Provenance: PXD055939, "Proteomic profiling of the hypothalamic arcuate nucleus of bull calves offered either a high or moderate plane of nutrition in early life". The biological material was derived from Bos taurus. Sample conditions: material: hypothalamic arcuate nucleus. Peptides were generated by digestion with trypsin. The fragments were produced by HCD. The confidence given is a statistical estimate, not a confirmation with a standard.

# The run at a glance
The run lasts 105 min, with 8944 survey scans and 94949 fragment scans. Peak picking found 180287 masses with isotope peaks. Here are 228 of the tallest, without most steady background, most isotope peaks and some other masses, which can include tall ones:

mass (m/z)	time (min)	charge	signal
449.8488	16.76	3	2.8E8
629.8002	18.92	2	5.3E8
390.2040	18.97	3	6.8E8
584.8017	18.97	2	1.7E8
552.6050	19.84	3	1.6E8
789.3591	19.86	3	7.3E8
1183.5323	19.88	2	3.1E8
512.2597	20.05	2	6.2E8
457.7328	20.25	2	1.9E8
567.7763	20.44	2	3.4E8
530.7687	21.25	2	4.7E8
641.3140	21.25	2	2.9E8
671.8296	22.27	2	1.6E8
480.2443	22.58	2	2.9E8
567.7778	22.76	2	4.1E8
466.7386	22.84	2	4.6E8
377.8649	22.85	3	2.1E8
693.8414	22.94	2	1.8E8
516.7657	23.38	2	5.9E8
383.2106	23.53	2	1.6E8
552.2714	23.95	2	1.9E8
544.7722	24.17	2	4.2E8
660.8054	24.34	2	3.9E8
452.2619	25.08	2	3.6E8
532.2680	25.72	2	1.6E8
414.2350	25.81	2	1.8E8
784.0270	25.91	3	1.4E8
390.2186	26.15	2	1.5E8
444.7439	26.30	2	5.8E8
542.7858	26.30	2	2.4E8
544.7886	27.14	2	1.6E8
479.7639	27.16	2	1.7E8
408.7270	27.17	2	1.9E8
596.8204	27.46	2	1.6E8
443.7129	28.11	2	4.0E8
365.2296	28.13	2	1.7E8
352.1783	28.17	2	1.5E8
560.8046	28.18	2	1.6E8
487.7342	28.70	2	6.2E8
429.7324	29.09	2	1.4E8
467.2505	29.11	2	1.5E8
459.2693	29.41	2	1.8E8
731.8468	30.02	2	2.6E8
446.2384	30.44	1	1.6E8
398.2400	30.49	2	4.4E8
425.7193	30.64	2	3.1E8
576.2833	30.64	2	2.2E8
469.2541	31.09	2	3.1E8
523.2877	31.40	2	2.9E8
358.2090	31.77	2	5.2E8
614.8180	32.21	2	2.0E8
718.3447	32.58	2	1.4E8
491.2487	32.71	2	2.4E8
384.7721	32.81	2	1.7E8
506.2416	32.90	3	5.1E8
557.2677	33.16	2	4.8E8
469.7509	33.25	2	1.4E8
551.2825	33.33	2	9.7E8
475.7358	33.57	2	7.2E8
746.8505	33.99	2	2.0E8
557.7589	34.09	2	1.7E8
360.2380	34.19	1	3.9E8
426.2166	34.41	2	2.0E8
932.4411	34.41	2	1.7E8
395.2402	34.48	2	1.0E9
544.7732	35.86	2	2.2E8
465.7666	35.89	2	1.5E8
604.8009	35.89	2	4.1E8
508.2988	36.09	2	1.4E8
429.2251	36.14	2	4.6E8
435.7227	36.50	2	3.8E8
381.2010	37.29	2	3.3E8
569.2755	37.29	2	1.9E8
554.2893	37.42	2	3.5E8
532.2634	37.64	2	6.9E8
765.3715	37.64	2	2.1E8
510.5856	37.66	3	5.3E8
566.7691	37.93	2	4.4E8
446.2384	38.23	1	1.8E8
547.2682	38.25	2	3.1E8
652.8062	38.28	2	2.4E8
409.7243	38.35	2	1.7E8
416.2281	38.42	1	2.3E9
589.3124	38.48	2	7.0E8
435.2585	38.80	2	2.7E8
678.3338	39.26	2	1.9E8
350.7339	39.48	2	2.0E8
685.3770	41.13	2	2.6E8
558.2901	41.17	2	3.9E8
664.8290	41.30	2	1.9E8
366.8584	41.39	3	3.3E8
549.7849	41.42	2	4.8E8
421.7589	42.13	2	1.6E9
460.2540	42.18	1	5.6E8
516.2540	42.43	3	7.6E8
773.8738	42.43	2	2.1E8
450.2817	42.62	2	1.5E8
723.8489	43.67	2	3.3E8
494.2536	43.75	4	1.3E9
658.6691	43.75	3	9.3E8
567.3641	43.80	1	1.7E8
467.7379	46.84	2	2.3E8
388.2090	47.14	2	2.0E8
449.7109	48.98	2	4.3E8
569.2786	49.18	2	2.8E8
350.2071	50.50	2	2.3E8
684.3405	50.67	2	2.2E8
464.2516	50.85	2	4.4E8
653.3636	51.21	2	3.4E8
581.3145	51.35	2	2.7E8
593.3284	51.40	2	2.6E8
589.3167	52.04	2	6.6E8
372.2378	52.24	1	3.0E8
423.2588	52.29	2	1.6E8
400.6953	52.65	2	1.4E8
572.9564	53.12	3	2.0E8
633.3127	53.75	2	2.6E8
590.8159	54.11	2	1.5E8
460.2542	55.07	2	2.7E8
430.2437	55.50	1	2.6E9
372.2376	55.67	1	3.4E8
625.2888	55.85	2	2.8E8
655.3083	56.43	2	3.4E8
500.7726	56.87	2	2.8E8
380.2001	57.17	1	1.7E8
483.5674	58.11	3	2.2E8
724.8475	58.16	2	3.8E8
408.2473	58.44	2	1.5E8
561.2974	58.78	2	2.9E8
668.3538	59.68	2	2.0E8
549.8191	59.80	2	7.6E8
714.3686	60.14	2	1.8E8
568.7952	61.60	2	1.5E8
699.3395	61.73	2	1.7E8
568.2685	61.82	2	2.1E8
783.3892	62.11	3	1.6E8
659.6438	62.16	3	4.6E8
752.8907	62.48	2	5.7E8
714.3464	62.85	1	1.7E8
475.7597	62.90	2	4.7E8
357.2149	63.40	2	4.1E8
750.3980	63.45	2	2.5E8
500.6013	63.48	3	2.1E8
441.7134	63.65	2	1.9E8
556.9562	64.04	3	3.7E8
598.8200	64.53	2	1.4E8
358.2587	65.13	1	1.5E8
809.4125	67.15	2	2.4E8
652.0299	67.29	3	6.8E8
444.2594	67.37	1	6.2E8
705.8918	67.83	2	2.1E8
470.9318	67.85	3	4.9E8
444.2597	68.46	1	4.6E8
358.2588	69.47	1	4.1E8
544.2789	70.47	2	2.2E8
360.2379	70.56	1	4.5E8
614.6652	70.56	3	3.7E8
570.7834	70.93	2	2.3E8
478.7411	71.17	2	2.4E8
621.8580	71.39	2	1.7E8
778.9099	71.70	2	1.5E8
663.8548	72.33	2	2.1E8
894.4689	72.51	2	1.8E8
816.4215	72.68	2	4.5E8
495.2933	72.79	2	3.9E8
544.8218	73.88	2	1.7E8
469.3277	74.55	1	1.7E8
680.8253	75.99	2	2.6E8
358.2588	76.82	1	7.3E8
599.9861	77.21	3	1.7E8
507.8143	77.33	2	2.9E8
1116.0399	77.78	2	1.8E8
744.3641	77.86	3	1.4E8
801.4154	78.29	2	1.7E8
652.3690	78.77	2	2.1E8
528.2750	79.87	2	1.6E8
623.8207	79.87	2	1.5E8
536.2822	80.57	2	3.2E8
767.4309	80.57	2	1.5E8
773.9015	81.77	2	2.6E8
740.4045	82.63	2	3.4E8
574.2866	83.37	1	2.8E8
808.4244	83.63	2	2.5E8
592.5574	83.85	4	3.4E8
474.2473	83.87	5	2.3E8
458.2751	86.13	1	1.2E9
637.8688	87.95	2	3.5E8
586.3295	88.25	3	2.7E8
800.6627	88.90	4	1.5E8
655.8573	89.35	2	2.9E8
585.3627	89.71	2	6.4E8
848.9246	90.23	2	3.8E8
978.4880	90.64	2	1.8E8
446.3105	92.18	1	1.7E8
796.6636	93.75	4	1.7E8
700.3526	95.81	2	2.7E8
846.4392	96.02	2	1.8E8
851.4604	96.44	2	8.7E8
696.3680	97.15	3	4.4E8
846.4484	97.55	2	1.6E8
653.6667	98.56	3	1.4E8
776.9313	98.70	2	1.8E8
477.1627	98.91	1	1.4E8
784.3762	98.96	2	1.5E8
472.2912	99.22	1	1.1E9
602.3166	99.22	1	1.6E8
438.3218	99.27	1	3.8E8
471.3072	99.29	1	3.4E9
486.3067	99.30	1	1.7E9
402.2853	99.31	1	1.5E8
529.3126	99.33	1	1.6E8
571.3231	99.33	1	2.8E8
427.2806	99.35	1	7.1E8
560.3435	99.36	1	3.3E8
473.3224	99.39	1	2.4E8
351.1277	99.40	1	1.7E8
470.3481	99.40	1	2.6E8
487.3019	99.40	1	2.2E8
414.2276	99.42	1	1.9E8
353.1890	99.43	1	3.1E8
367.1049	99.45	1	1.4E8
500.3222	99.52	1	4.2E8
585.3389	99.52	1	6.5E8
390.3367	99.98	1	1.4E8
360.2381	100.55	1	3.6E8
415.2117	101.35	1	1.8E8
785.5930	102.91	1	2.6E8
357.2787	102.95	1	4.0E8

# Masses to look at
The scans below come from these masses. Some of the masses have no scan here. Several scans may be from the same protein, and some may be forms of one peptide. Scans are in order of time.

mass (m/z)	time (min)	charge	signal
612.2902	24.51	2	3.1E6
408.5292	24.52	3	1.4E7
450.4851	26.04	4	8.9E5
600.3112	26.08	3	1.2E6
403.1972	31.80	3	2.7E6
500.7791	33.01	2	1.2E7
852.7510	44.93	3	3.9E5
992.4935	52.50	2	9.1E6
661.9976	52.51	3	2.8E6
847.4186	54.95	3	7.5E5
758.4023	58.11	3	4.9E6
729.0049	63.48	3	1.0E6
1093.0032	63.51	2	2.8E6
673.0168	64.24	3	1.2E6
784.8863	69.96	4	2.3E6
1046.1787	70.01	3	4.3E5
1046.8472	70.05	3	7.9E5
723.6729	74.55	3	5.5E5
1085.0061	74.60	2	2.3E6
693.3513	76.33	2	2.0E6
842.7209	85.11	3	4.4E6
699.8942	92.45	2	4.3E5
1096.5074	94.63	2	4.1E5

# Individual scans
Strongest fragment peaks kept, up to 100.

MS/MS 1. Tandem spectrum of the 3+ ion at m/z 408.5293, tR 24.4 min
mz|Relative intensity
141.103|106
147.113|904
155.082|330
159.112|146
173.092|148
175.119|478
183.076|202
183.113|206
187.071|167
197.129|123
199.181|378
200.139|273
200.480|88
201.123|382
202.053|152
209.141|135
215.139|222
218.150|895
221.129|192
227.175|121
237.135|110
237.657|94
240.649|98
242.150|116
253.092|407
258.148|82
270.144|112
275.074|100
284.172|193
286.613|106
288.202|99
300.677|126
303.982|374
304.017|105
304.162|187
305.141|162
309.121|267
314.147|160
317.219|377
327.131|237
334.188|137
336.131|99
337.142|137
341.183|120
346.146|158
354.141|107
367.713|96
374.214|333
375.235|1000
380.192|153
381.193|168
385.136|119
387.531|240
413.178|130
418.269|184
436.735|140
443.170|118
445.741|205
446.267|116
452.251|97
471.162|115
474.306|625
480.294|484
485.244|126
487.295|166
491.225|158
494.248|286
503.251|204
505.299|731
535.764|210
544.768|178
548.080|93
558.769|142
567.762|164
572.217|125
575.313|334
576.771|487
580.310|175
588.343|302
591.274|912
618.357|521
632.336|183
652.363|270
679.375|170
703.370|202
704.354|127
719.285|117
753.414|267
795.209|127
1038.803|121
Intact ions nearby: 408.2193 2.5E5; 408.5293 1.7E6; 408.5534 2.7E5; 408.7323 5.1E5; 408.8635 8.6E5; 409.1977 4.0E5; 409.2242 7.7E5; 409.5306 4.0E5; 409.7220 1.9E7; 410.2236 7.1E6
What each peak is:
147.113: y1 +K
218.150: y2 +A
317.219: y3 +V
159.112: y3^2+
418.269: y4 +T
505.299: y5 +S
652.363: y6 +F
753.414: y7 +T
445.741: y8^2+ +H
503.251: y9^2+ +D
576.771: y10^2+ +M[Oxidation]
471.162: b4
572.217: b5 +T
286.613: b5^2+
719.285: b6 +F
200.139: y2-H2O
201.123: y2-NH3
487.295: y5-H2O
436.735: y8-H2O^2+
494.248: y9-H2O^2+
567.762: y10-H2O^2+
155.082: b2-CH4SO
443.170: a4
336.131: int(DHT-H2O)
354.141: int(DHT)
Best match: AM[Oxidation]DHTFSTVAK
Probability correct: 99%

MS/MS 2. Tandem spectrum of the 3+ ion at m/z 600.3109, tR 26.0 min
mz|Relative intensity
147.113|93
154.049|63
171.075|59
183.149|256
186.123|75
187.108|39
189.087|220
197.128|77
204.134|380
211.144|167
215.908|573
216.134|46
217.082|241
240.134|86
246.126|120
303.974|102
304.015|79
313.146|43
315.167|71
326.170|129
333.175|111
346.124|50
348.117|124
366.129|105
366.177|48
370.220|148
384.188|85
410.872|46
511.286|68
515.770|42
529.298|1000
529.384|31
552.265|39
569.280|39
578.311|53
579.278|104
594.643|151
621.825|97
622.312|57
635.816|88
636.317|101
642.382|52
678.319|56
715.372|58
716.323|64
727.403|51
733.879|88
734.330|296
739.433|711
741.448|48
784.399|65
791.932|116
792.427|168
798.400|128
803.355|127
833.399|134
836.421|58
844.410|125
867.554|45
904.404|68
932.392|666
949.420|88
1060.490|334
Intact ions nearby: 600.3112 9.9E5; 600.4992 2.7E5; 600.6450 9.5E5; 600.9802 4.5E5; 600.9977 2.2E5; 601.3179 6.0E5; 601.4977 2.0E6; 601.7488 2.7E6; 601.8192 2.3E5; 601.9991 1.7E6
What each peak is:
147.113: y1 +K
204.134: y2 +G
333.175: y3 +E
529.298: y5 +PV
642.382: y6 +I
739.433: y7 +P
370.220: y7^2+
727.403: y13^2+
791.932: y14^2+ +E
217.082: b2 +SE
346.124: b3 +E
803.355: b7
932.392: b8 +E
1060.490: b9 +K
579.278: b10^2+ +P
635.816: b11^2+ +I
733.879: b13^2+ +PV
798.400: b14^2+ +E
186.123: y2-H2O
187.108: y2-NH3
315.167: y3-H2O
511.286: y5-H2O
189.087: a2
904.404: a8
183.149: int(PI-CO)
197.128: int(PV)
211.144: int(PI)
326.170: int(PVE)
636.317: b11^2+ iso1
792.427: y14^2+ iso1
Best match: SEETREAEKPIPVEGK
Probability correct: 99%

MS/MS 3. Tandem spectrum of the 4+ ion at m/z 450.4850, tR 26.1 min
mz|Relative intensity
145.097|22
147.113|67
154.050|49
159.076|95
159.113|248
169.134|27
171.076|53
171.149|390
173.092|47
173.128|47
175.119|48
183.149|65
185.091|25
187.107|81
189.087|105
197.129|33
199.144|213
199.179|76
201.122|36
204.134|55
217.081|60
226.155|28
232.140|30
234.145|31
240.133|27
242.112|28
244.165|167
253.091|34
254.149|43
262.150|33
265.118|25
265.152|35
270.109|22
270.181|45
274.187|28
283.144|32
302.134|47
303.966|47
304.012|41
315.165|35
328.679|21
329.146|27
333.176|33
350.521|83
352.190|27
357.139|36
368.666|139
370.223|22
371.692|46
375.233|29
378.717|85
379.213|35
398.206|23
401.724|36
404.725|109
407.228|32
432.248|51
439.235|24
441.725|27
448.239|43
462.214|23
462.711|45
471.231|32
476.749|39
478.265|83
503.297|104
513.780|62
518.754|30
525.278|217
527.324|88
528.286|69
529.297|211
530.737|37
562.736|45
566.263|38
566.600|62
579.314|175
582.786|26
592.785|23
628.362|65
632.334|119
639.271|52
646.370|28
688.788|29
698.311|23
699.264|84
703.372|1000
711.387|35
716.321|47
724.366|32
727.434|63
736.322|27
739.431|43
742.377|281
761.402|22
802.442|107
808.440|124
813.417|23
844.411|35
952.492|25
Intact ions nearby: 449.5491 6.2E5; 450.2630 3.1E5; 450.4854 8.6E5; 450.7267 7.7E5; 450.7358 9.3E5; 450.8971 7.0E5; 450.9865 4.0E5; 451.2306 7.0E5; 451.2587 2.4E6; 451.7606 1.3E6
Same neutral mass as scan 2, at another charge and at about the same time. Shared peaks include that scan's b2, y1, y2, y3, y5, y7 and y7^2+.
What each peak is:
147.113: y1 +K
204.134: y2 +G
333.176: y3 +E
432.248: y4 +V
529.297: y5 +P
265.152: y5^2+
739.431: y7 +PI
370.223: y7^2+
528.286: y14^3+
217.081: b2 +SE
187.107: y2-NH3
315.165: y3-H2O
189.087: a2
Best match: SEETREAEKPIPVEGK
Probability correct: 90%
Probably mixed in: SAYTAYPK [z=2] - b2 159.076, y2 244.165, y3 407.228, y4 478.265, y5 579.314, y6 742.377, y7 813.417

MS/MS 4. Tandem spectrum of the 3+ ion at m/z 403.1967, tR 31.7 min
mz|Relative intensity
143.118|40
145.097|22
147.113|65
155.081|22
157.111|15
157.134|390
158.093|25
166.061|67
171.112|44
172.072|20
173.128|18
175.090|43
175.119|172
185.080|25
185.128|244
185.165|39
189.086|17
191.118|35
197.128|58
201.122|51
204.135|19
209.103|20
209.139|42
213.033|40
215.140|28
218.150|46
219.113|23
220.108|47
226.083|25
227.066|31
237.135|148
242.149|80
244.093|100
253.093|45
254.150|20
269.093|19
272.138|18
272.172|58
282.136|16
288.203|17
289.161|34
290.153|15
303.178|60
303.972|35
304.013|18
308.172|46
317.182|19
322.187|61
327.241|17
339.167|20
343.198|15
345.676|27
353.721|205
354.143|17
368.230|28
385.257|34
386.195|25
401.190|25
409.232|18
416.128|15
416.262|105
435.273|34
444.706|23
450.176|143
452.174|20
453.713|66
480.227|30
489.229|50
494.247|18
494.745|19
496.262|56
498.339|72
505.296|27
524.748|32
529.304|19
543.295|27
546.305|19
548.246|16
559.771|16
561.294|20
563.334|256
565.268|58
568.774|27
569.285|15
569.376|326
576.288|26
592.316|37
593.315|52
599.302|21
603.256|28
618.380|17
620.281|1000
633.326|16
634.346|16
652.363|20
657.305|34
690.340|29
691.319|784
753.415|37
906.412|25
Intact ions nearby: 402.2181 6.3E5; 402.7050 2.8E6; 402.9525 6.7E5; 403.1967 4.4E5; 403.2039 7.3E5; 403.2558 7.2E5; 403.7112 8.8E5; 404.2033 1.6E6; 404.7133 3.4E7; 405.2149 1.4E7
Against scan 1, this peptide measures about 16.00 Da lighter. Recurring here: scan 1's y1, y2, y5, y6 and y7. Shifted by that mass, divided by the ion's charge: that scan's y10^2+ to 568.774.
What each peak is:
147.113: y1 +K
218.150: y2 +A
505.296: y5 +STV
652.363: y6 +F
753.415: y7 +T
568.774: y10^2+ +MDH
201.122: y2-NH3
634.346: y6-H2O
494.247: y9-H2O^2+
494.745: y9-NH3^2+
559.771: y10-H2O^2+
175.090: a2
Best match: AMDHTFSTVAK
Probability correct: 90%
Probably mixed in: VHAIPLR [z=2] - y1 175.119, b2 237.135, y2 288.203, b3 308.172, y3 385.257, y4 498.339, y5 569.376

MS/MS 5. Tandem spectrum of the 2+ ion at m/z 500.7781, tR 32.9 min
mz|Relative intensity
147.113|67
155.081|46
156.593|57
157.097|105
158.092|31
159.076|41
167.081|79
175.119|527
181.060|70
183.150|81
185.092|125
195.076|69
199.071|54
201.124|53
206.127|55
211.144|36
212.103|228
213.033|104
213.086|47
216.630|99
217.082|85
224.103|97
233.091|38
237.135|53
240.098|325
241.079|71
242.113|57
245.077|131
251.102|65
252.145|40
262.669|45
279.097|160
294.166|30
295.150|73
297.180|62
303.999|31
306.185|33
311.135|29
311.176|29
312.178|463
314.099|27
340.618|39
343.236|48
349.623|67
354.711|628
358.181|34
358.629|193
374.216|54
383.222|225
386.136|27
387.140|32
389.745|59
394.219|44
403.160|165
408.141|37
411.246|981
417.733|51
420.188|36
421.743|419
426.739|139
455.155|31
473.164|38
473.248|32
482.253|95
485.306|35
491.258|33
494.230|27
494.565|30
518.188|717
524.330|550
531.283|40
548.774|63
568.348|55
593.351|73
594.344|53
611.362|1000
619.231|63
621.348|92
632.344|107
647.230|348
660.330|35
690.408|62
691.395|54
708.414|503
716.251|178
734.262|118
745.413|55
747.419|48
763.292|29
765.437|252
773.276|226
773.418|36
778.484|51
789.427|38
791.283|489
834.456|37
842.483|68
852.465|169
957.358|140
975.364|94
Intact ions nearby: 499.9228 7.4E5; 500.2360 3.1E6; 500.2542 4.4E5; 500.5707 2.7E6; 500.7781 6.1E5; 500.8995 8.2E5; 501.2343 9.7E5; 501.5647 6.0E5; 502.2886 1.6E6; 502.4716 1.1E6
What each peak is:
147.113: y1 +K
343.236: y3 +PV
485.306: y5 +AA
632.344: y6 +M[Oxidation]
842.483: y8 +PL
421.743: y8^2+
159.076: b2 +SA
568.348: y6-CH4SO
778.484: y8-CH4SO
389.745: y8-CH4SO^2+
Best match: SAPLM[Oxidation]AAPVK
Probability correct: 90%

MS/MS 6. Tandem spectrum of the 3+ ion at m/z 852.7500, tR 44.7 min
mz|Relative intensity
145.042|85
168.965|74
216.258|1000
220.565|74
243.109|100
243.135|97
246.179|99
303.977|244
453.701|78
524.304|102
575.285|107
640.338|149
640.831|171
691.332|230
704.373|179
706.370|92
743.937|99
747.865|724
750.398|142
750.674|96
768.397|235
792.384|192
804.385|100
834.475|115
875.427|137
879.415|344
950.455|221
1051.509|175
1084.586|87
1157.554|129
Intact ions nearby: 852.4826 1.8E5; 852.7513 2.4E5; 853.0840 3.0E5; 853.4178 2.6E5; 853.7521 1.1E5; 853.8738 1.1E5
What each peak is:
691.332: y7
792.384: y8 +T
879.415: y9 +S
950.455: y10 +A
1051.509: y11 +T
1157.554: y24^2+
243.135: b2 +EL
768.397: b8
750.398: b8-H2O
Best match: ELGSGPARPPPVAM[Oxidation]ETASTGASDVSR
Probability correct: 90%

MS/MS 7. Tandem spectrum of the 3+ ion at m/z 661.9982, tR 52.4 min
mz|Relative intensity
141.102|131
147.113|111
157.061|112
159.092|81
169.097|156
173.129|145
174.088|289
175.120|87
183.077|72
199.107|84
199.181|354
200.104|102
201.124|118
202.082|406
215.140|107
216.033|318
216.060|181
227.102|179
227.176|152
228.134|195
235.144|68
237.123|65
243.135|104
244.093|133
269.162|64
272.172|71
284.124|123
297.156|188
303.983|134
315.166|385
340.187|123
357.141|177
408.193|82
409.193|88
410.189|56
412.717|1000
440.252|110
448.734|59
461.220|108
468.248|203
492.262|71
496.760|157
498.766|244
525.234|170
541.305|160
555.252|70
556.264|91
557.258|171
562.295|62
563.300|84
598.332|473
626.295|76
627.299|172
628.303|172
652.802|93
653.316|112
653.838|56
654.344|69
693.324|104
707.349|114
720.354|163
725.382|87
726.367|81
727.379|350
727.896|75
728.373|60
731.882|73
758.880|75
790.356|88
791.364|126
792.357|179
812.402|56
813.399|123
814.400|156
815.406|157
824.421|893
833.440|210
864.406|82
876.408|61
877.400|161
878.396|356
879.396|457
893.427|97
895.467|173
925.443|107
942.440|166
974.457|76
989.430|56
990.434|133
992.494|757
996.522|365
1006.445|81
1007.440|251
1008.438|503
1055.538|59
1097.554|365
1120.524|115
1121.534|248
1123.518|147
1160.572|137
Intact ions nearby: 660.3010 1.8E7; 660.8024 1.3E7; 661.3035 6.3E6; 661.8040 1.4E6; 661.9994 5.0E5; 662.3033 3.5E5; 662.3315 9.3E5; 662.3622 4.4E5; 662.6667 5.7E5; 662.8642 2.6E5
What each peak is:
175.120: y1 +R
272.172: y2 +P
541.305: y5 +PTA
598.332: y6 +G
727.379: y7 +E
824.421: y8 +P
412.717: y8^2+
895.467: y9 +A
496.760: y10^2+ +P
758.880: y16^2+
815.406: y17^2+ +L
468.248: b5
1160.572: b13
974.457: b11-H2O
440.252: a5
992.494: precursor^2+
284.124: int(GPE)
340.187: int(PEL)
357.141: int(PSGD)
525.234: int(PSGDPA)
Best match: AGPELPSGDPAPAPEGPTAPR
Probability correct: 99%

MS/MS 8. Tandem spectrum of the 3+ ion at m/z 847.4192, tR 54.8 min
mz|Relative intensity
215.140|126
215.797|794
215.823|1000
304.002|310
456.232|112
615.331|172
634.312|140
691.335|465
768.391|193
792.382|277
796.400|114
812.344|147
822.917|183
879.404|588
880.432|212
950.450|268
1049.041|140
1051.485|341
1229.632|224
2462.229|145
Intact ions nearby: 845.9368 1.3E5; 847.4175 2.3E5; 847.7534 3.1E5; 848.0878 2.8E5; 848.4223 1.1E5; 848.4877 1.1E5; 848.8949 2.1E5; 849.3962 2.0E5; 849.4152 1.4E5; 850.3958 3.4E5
Compared with scan 6, this peptide measures about 15.99 Da lighter. The peaks in common include that scan's b8, y7, y8, y9, y10 and y11.
What each peak is:
634.312: y6
691.335: y7 +G
792.382: y8 +T
879.404: y9 +S
950.450: y10 +A
1051.485: y11 +T
768.391: b8
615.331: b13^2+
822.917: b17-NH3^2+
215.140: a2
Best match: ELGSGPARPPPVAMETASTGASDVSR
Probability correct: 90%

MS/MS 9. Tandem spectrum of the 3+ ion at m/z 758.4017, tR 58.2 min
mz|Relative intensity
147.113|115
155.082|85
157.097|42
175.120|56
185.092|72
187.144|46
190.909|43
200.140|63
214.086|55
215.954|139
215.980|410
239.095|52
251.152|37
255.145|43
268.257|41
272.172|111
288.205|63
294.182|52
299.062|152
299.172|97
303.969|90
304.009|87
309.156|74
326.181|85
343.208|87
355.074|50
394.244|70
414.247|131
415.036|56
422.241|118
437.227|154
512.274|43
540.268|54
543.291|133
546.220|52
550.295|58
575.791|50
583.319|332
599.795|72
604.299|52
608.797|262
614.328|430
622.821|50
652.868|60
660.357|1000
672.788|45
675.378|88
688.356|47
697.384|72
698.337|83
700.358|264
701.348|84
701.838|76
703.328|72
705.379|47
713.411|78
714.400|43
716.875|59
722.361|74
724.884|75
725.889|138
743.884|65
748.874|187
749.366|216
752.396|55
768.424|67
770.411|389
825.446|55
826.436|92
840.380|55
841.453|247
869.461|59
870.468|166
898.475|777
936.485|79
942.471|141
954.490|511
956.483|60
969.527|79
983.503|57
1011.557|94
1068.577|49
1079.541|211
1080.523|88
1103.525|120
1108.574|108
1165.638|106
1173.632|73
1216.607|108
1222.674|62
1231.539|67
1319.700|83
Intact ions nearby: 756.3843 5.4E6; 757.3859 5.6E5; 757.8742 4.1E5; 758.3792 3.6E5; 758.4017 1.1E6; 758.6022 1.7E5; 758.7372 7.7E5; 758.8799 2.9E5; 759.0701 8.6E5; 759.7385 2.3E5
What each peak is:
175.120: y1 +R
272.172: y2 +P
343.208: y3 +A
414.247: y4 +A
543.291: y5 +E
614.328: y6 +A
770.411: y8 +GV
841.453: y9 +A
898.475: y10 +G
1011.557: y11 +L
1068.577: y12 +G
1165.638: y13 +P
583.319: y13^2+
1222.674: y14 +G
1319.700: y15 +P
660.357: y15^2+
724.884: y16^2+ +E
697.384: b7
768.424: b8 +A
825.446: b9 +G
954.490: b10 +E
1108.574: b12 +PG
688.356: b15^2+ +PGL
716.875: b16^2+ +G
752.396: b17^2+ +A
255.145: y2-NH3
326.181: y3-NH3
936.485: b10-H2O
622.821: b14-H2O^2+
743.884: b17-NH3^2+
155.082: int(PG)
157.097: int(GV)
200.140: int(AK)
299.172: int(GLGA)
309.156: int(PGPG)
422.241: int(PGPGL)
512.274: int(PETLA)
Best match: GAKPETLAGEPGPGLGAGVAEAAPR
Probability correct: 99%

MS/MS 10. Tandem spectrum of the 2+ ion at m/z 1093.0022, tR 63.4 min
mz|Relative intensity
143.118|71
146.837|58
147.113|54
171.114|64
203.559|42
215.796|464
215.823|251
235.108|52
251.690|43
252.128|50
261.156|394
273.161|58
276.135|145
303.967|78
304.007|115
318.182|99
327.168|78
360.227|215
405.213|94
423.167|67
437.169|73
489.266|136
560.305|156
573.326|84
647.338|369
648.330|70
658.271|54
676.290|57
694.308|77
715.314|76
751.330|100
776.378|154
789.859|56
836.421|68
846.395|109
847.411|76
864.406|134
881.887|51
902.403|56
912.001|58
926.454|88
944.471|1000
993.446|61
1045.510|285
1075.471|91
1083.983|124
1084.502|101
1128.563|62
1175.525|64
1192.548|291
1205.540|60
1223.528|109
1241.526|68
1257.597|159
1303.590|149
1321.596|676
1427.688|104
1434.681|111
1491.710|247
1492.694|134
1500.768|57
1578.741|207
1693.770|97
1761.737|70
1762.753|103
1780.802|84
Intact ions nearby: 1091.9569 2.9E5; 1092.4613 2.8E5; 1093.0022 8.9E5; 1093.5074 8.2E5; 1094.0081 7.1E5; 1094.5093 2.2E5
What each peak is:
147.113: y1 +K
261.156: y2 +N
360.227: y3 +V
489.266: y4 +E
560.305: y5 +A
647.338: y6 +S
776.378: y7 +E
847.411: y8 +A
944.471: y9 +P
1045.510: y10 +T
1192.548: y11 +M[Oxidation]
1321.596: y12 +E
1434.681: y13 +I
1491.710: y14 +G
1578.741: y15 +S
789.859: y15^2+
1693.770: y16 +D
1780.802: y17 +S
171.114: b2 +GL
318.182: b3 +F
405.213: b4 +S
694.308: b7 +SDS
751.330: b8 +G
864.406: b9 +I
993.446: b10 +E
1241.526: b12 +M[Oxidation]T
926.454: y9-H2O
1128.563: y11-CH4SO
1175.525: y11-NH3
1257.597: y12-CH4SO
1303.590: y12-H2O
1762.753: y17-H2O
881.887: y17-H2O^2+
676.290: b7-H2O
846.395: b9-H2O
1223.528: b12-H2O
143.118: a2
836.421: a9
1083.983: precursor-H2O^2+
1084.502: precursor-NH3^2+
235.108: int(FS)
437.169: int(FSSD)
Best match: GLFSSDSGIEM[Oxidation]TPAESAEVNK
Probability correct: 99%

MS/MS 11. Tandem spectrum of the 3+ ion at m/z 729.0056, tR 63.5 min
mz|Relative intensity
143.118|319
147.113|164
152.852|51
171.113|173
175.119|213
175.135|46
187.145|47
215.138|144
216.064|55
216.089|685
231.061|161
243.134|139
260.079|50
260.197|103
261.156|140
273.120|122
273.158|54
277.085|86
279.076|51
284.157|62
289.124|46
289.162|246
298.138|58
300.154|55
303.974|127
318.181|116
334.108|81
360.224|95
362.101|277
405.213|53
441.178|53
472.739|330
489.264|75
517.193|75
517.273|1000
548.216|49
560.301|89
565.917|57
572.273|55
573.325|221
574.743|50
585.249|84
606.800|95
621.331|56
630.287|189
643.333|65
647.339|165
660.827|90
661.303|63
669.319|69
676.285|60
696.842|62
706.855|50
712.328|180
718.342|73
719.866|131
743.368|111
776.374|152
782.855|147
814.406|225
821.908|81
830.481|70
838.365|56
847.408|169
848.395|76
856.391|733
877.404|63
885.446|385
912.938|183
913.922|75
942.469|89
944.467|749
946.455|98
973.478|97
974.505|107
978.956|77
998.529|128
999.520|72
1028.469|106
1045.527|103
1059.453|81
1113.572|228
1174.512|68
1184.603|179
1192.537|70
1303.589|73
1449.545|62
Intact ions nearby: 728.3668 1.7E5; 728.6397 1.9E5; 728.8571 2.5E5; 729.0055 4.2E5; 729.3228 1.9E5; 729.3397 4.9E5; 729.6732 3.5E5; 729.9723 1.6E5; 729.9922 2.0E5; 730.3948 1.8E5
Same neutral mass as scan 10, at another charge and at about the same time. Shared peaks include scan 10's y4, y5, y6, y7, y8, y9, y10 and y11.
What each peak is:
147.113: y1 +K
261.156: y2 +N
360.224: y3 +V
489.264: y4 +E
560.301: y5 +A
647.339: y6 +S
776.374: y7 +E
847.408: y8 +A
944.467: y9 +P
472.739: y9^2+
1045.527: y10 +T
1192.537: y11 +M[Oxidation]
661.303: y12^2+ +E
171.113: b2 +GL
318.181: b3 +F
405.213: b4 +S
1028.469: y10-NH3
1303.589: y12-H2O
838.365: y16-H2O^2+
676.285: b7-H2O
143.118: a2
298.138: int(PAE)
300.154: int(GIE)
585.249: int(PAESAE)
Best match: GLFSSDSGIEM[Oxidation]TPAESAEVNK
Probability correct: 99%

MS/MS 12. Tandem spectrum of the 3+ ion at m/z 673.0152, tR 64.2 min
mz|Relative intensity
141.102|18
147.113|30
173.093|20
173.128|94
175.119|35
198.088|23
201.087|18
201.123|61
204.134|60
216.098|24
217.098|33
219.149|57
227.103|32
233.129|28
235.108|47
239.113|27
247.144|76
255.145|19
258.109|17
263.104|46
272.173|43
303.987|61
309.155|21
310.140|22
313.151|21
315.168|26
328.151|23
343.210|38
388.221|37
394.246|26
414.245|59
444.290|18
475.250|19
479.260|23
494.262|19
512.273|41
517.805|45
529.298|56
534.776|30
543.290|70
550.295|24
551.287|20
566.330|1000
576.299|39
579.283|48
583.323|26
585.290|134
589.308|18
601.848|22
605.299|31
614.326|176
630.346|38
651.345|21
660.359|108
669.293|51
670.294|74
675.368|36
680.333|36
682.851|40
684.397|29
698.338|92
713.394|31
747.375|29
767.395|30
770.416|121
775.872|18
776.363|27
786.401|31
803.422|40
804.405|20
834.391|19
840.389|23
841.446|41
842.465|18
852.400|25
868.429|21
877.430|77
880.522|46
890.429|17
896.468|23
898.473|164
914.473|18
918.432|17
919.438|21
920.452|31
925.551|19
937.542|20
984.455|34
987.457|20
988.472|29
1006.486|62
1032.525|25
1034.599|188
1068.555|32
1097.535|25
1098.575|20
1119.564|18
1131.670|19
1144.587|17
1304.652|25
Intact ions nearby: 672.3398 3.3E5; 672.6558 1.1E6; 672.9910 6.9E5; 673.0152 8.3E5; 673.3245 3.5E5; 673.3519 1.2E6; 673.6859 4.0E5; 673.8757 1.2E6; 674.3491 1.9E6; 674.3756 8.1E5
Compared with scan 9, this peptide measures about 256.16 Da lighter. Recurring here: scan 9's y3, y4, y5, y6, y8, y10, y13^2+ and y15^2+. Shifted by that mass: that scan's b8 to 512.273 (b5 here), b10 to 698.338 (b7 here).
What each peak is:
175.119: y1 +R
272.173: y2 +P
343.210: y3 +A
414.245: y4 +A
543.290: y5 +E
614.326: y6 +A
713.394: y7 +V
770.416: y8 +G
898.473: y10 +GA
583.323: y13^2+ +PGL
660.359: y15^2+ +PG
227.103: b2 +PE
328.151: b3 +T
512.273: b5 +LA
698.338: b7 +GE
1006.486: b11
1119.564: b12 +L
1304.652: b15 +GAG
255.145: y2-NH3
310.140: b3-H2O
494.262: b5-H2O
551.287: b6-H2O
680.333: b7-H2O
988.472: b11-H2O
258.109: int(AGE)
309.155: int(PGPG)
479.260: int(PGPGLG)
Best match: PETLAGEPGPGLGAGVAEAAPR
Probability correct: 99%

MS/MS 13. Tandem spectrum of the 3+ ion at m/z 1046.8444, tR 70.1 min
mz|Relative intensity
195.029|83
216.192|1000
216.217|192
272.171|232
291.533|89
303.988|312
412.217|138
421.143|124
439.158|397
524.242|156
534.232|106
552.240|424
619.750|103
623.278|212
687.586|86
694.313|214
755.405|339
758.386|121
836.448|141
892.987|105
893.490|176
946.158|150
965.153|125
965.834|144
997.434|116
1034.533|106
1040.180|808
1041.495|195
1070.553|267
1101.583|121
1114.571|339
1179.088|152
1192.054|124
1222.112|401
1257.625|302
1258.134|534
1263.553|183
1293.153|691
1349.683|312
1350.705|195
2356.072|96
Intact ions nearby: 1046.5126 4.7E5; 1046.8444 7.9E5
What each peak is:
272.171: y2 +PR
755.405: y7
758.386: y15^2+
836.448: y16^2+ +R
892.987: y17^2+ +L
1070.553: y20^2+ +PEE
1222.112: y23^2+ +SES
1257.625: y24^2+ +A
1293.153: y25^2+ +A
1349.683: y26^2+ +I
439.158: b4
552.240: b5 +I
623.278: b6 +A
694.313: b7 +A
997.434: b10 +SES
421.143: b4-H2O
534.232: b5-H2O
524.242: a5
1040.180: precursor-H2O^3+
893.490: y17^2+ iso1
1258.134: y24^2+ iso1
Best match: EN[Deamidated]GHIAASESPEELRPPGPSLPDVPGTEPR via the M+2 peak
Probability correct: 90%

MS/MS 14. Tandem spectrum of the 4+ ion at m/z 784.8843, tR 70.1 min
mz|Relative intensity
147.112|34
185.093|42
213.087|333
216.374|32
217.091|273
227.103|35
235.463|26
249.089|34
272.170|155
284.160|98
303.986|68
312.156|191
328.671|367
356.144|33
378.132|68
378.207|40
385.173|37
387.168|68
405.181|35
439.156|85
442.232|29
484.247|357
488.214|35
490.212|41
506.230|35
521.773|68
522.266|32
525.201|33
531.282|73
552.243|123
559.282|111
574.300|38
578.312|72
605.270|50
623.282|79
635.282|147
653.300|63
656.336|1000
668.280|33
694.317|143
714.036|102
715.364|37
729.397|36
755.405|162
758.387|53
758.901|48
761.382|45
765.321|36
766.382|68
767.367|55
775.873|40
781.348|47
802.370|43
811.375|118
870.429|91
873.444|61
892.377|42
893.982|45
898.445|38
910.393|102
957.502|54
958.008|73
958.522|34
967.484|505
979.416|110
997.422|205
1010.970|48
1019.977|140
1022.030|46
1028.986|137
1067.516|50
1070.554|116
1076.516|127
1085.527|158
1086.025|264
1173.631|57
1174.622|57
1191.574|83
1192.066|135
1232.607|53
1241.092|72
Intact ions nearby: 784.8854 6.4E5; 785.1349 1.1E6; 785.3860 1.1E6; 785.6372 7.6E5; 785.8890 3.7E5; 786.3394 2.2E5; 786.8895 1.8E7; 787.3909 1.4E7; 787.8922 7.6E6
What each peak is:
272.170: y2 +PR
559.282: y5 +GTE
656.336: y6 +P
328.671: y6^2+
755.405: y7 +V
378.207: y7^2+
870.429: y8 +D
967.484: y9 +P
484.247: y9^2+
758.387: y15^2+
957.502: y18^2+ +ELR
1022.030: y19^2+ +E
1070.554: y20^2+ +P
714.036: y20^3+
439.156: b4
552.243: b5 +I
623.282: b6 +A
694.317: b7 +A
781.348: b8 +S
910.393: b9 +E
997.422: b10 +S
811.375: b15^2+
1028.986: b20^2+
1085.527: b21^2+ +L
1191.574: b23^2+ +PD
1241.092: b24^2+ +V
605.270: b6-H2O
892.377: b9-H2O
979.416: b10-H2O
490.212: b10-H2O^2+
668.280: b13-NH3^2+
802.370: b15-H2O^2+
1019.977: b20-H2O^2+
1076.516: b21-H2O^2+
185.093: int(SP)
213.087: int(PD)
227.103: int(PE)
312.156: int(PDV)
356.144: int(PEE)
385.173: int(PGTE)
958.008: y18^2+ iso1
1086.025: b21^2+ iso1
1192.066: b23^2+ iso1
Best match: EN[Deamidated]GHIAASESPEELRPPGPSLPDVPGTEPR
Probability correct: 95%

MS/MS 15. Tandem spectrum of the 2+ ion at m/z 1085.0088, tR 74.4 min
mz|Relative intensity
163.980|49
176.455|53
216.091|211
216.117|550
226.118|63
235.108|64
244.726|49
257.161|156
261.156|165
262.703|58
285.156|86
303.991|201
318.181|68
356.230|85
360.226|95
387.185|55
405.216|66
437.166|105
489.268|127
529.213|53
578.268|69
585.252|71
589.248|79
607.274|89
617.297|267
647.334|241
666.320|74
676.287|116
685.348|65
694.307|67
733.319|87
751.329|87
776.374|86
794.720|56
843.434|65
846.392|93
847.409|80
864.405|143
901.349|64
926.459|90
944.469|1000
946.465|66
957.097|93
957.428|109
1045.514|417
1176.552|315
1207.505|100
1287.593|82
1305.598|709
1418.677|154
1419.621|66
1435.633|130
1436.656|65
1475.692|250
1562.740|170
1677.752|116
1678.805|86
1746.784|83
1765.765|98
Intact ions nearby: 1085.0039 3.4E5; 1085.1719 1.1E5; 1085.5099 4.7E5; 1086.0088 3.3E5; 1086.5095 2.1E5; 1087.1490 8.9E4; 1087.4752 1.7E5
Compared with scan 10, the neutral mass is about 15.99 Da lighter. Recurring here: scan 10's y2, y3, y4, y6, y7, y8, y9 and y10. Moved by the same mass: scan 10's y11 to 1176.552, y12 to 1305.598, y13 to 1418.677, y14 to 1475.692, y15 to 1562.740.
What each peak is:
261.156: y2 +NK
360.226: y3 +V
489.268: y4 +E
647.334: y6 +SA
776.374: y7 +E
847.409: y8 +A
944.469: y9 +P
1045.514: y10 +T
1176.552: y11 +M
1305.598: y12 +E
1418.677: y13 +I
1475.692: y14 +G
1562.740: y15 +S
1677.752: y16 +D
318.181: b3 +GLF
405.216: b4 +S
607.274: b6 +SD
694.307: b7 +S
751.329: b8 +G
864.405: b9 +I
926.459: y9-H2O
1287.593: y12-H2O
1746.784: y17-H2O
676.287: b7-H2O
733.319: b8-H2O
846.392: b9-H2O
235.108: int(FS)
387.185: int(SGIE)
437.166: int(FSSD)
585.252: int(PAESAE)
Best match: GLFSSDSGIEMTPAESAEVNK
Probability correct: 99%

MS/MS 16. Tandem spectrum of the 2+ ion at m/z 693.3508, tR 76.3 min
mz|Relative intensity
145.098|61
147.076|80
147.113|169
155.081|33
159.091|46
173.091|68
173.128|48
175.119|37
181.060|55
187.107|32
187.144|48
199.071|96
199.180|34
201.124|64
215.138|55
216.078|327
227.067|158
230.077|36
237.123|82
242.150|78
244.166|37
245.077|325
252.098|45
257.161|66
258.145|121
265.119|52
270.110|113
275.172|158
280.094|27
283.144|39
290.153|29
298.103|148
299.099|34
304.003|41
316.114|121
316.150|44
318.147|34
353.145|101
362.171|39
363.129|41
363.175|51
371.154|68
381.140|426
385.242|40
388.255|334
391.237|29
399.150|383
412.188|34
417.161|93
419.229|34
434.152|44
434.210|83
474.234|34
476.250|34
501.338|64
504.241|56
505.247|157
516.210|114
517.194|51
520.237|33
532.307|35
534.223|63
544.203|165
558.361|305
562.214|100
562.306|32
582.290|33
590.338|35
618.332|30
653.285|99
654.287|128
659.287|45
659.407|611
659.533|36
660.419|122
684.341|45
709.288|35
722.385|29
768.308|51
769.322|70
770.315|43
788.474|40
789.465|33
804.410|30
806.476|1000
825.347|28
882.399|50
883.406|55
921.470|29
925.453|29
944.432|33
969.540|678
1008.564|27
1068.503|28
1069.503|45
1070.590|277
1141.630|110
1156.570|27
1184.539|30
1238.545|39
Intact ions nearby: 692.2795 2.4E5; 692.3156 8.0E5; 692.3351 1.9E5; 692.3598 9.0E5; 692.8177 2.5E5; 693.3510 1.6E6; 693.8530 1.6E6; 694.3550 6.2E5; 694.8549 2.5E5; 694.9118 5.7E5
What each peak is:
147.113: y1 +K
275.172: y2 +Q
388.255: y3 +L
501.338: y4 +I
558.361: y5 +G
659.407: y6 +T
806.476: y7 +F
969.540: y8 +Y
1070.590: y9 +T
1141.630: y10 +A
245.077: b2 +ED
316.114: b3 +A
417.161: b4 +T
257.161: y2-H2O
258.145: y2-NH3
788.474: y7-H2O
562.306: y10-H2O^2+
227.067: b2-H2O
298.103: b3-H2O
399.150: b4-H2O
562.214: b5-H2O
709.288: b6-H2O
684.341: precursor-H2O^2+
145.098: int(AT-CO)
155.081: int(AT-H2O)
173.091: int(AT)
237.123: int(TY-CO)
242.150: int(LQ)
265.119: int(TY)
385.242: int(TGIL)
412.188: int(TYF)
419.229: int(FTGI)
Best match: EDATYFTGILQK
Probability correct: 99%

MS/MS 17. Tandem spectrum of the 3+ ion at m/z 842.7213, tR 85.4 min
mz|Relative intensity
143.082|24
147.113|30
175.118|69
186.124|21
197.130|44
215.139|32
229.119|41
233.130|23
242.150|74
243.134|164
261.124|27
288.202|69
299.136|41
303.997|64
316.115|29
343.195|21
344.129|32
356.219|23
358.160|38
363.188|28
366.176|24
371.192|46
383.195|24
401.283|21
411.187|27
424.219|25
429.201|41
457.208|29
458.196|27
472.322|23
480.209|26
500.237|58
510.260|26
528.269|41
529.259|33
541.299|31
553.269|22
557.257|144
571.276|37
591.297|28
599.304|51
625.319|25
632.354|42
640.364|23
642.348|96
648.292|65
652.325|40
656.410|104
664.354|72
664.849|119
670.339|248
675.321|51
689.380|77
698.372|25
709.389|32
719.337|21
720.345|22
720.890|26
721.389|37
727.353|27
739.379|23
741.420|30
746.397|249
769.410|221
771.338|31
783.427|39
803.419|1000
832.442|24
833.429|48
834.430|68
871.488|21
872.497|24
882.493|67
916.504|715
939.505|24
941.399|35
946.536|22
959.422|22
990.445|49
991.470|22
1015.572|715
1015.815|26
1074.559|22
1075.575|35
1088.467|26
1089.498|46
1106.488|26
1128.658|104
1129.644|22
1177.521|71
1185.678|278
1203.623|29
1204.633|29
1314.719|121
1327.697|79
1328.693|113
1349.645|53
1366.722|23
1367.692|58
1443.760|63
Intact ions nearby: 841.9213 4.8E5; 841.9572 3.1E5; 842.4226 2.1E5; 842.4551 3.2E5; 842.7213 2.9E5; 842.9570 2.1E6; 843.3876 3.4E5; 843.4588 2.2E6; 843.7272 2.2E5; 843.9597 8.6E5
What each peak is:
175.118: y1 +R
648.292: y5
990.445: y8 +DNI
1089.498: y9 +V
1349.645: y11 +PY
675.321: y11^2+
366.176: b3 +DHL
771.338: b6 +FEE
959.422: b8 +ST
480.209: b8^2+
1106.488: b9 +F
1177.521: b10 +A
941.399: b8-H2O
1088.467: b9-H2O
Best match: DHLFEESTFAPYVDNISEEQR
Probability correct: 90%

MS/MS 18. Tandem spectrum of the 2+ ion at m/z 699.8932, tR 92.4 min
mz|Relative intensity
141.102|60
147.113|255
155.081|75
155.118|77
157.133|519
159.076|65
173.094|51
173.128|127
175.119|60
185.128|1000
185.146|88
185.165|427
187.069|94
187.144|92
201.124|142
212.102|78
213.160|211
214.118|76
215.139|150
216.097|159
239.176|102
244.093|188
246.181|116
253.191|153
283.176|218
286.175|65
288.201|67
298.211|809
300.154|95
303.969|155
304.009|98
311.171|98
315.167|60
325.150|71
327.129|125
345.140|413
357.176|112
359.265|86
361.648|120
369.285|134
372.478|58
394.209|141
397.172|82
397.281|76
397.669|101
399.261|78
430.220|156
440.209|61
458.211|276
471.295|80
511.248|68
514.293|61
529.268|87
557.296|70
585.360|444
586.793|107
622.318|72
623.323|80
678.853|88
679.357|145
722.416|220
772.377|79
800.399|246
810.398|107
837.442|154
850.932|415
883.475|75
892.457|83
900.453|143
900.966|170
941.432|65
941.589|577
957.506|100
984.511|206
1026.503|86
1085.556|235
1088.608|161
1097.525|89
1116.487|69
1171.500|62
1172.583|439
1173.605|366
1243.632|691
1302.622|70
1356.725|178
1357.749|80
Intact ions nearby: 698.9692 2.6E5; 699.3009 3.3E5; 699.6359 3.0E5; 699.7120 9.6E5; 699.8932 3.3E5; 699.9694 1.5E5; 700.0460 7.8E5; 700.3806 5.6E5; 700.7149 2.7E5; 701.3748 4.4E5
What each peak is:
147.113: y1 +K
941.589: y8
471.295: y8^2+
1088.608: y9 +M[Oxidation]
155.081: b2 +GP
212.102: b3 +G
311.171: b4 +V
458.211: b5 +M[Oxidation]
394.209: b5-CH4SO
283.176: a4
Best match: GPGVM[Oxidation]PPLLFLNK
Probability correct: 90%

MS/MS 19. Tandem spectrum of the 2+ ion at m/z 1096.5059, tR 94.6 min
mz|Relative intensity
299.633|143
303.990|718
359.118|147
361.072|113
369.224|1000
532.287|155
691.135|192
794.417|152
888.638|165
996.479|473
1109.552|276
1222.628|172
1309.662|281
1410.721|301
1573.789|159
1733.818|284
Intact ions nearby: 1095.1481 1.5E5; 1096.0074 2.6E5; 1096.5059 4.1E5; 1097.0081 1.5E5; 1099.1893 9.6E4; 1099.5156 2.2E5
What each peak is:
369.224: y3 +PPR
532.287: y4 +Y
794.417: y6 +VY
996.479: y8 +SD
1109.552: y9 +I
1222.628: y10 +L
1309.662: y11 +S
1410.721: y12 +T
1573.789: y13 +Y
1733.818: y14 +C[Carbamidomethyl]
359.118: b4
Best match: DGEGVC[Carbamidomethyl]YTSLISDVYYPPR via the M+1 peak
Probability correct: 99%

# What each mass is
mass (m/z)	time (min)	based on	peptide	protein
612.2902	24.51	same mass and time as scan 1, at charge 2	AM[Oxidation]DHTFSTVAK	RTN1
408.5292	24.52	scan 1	AM[Oxidation]DHTFSTVAK	RTN1
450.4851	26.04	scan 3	SEETREAEKPIPVEGK	RTN1
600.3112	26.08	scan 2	SEETREAEKPIPVEGK	RTN1
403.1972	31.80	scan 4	AMDHTFSTVAK	RTN1
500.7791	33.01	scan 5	SAPLM[Oxidation]AAPVK	RTN1
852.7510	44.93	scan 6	ELGSGPARPPPVAM[Oxidation]ETASTGASDVSR	RTN1
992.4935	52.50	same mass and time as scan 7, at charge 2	AGPELPSGDPAPAPEGPTAPR	RTN1
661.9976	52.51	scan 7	AGPELPSGDPAPAPEGPTAPR	RTN1
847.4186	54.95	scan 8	ELGSGPARPPPVAMETASTGASDVSR	RTN1
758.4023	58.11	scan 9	GAKPETLAGEPGPGLGAGVAEAAPR	RTN1
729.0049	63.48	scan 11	GLFSSDSGIEM[Oxidation]TPAESAEVNK	RTN1
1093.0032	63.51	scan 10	GLFSSDSGIEM[Oxidation]TPAESAEVNK	RTN1
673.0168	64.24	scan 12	PETLAGEPGPGLGAGVAEAAPR	RTN1
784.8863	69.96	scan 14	EN[Deamidated]GHIAASESPEELRPPGPSLPDVPGTEPR	RTN1
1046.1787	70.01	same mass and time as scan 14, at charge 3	EN[Deamidated]GHIAASESPEELRPPGPSLPDVPGTEPR	RTN1
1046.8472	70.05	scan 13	EN[Deamidated]GHIAASESPEELRPPGPSLPDVPGTEPR via the M+2 peak	RTN1
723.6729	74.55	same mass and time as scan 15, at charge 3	GLFSSDSGIEMTPAESAEVNK	RTN1
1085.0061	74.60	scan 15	GLFSSDSGIEMTPAESAEVNK	RTN1
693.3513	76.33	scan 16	EDATYFTGILQK	RTN1
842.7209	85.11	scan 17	DHLFEESTFAPYVDNISEEQR	RTN1
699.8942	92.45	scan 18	GPGVM[Oxidation]PPLLFLNK	RTN1
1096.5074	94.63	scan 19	DGEGVC[Carbamidomethyl]YTSLISDVYYPPR via the M+1 peak	RTN1

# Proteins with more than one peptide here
- Scans 1, 2, 3, 4, 5, 6, 7, 8, 9, 10, 11, 12, 13, 14, 15, 16, 17, 18 and 19: 13 peptides of Reticulon (RTN1, E1BP30). These scans cover residues 37-180, 233-248, 252-282, 532-552 and 574-586 of its 776 residues.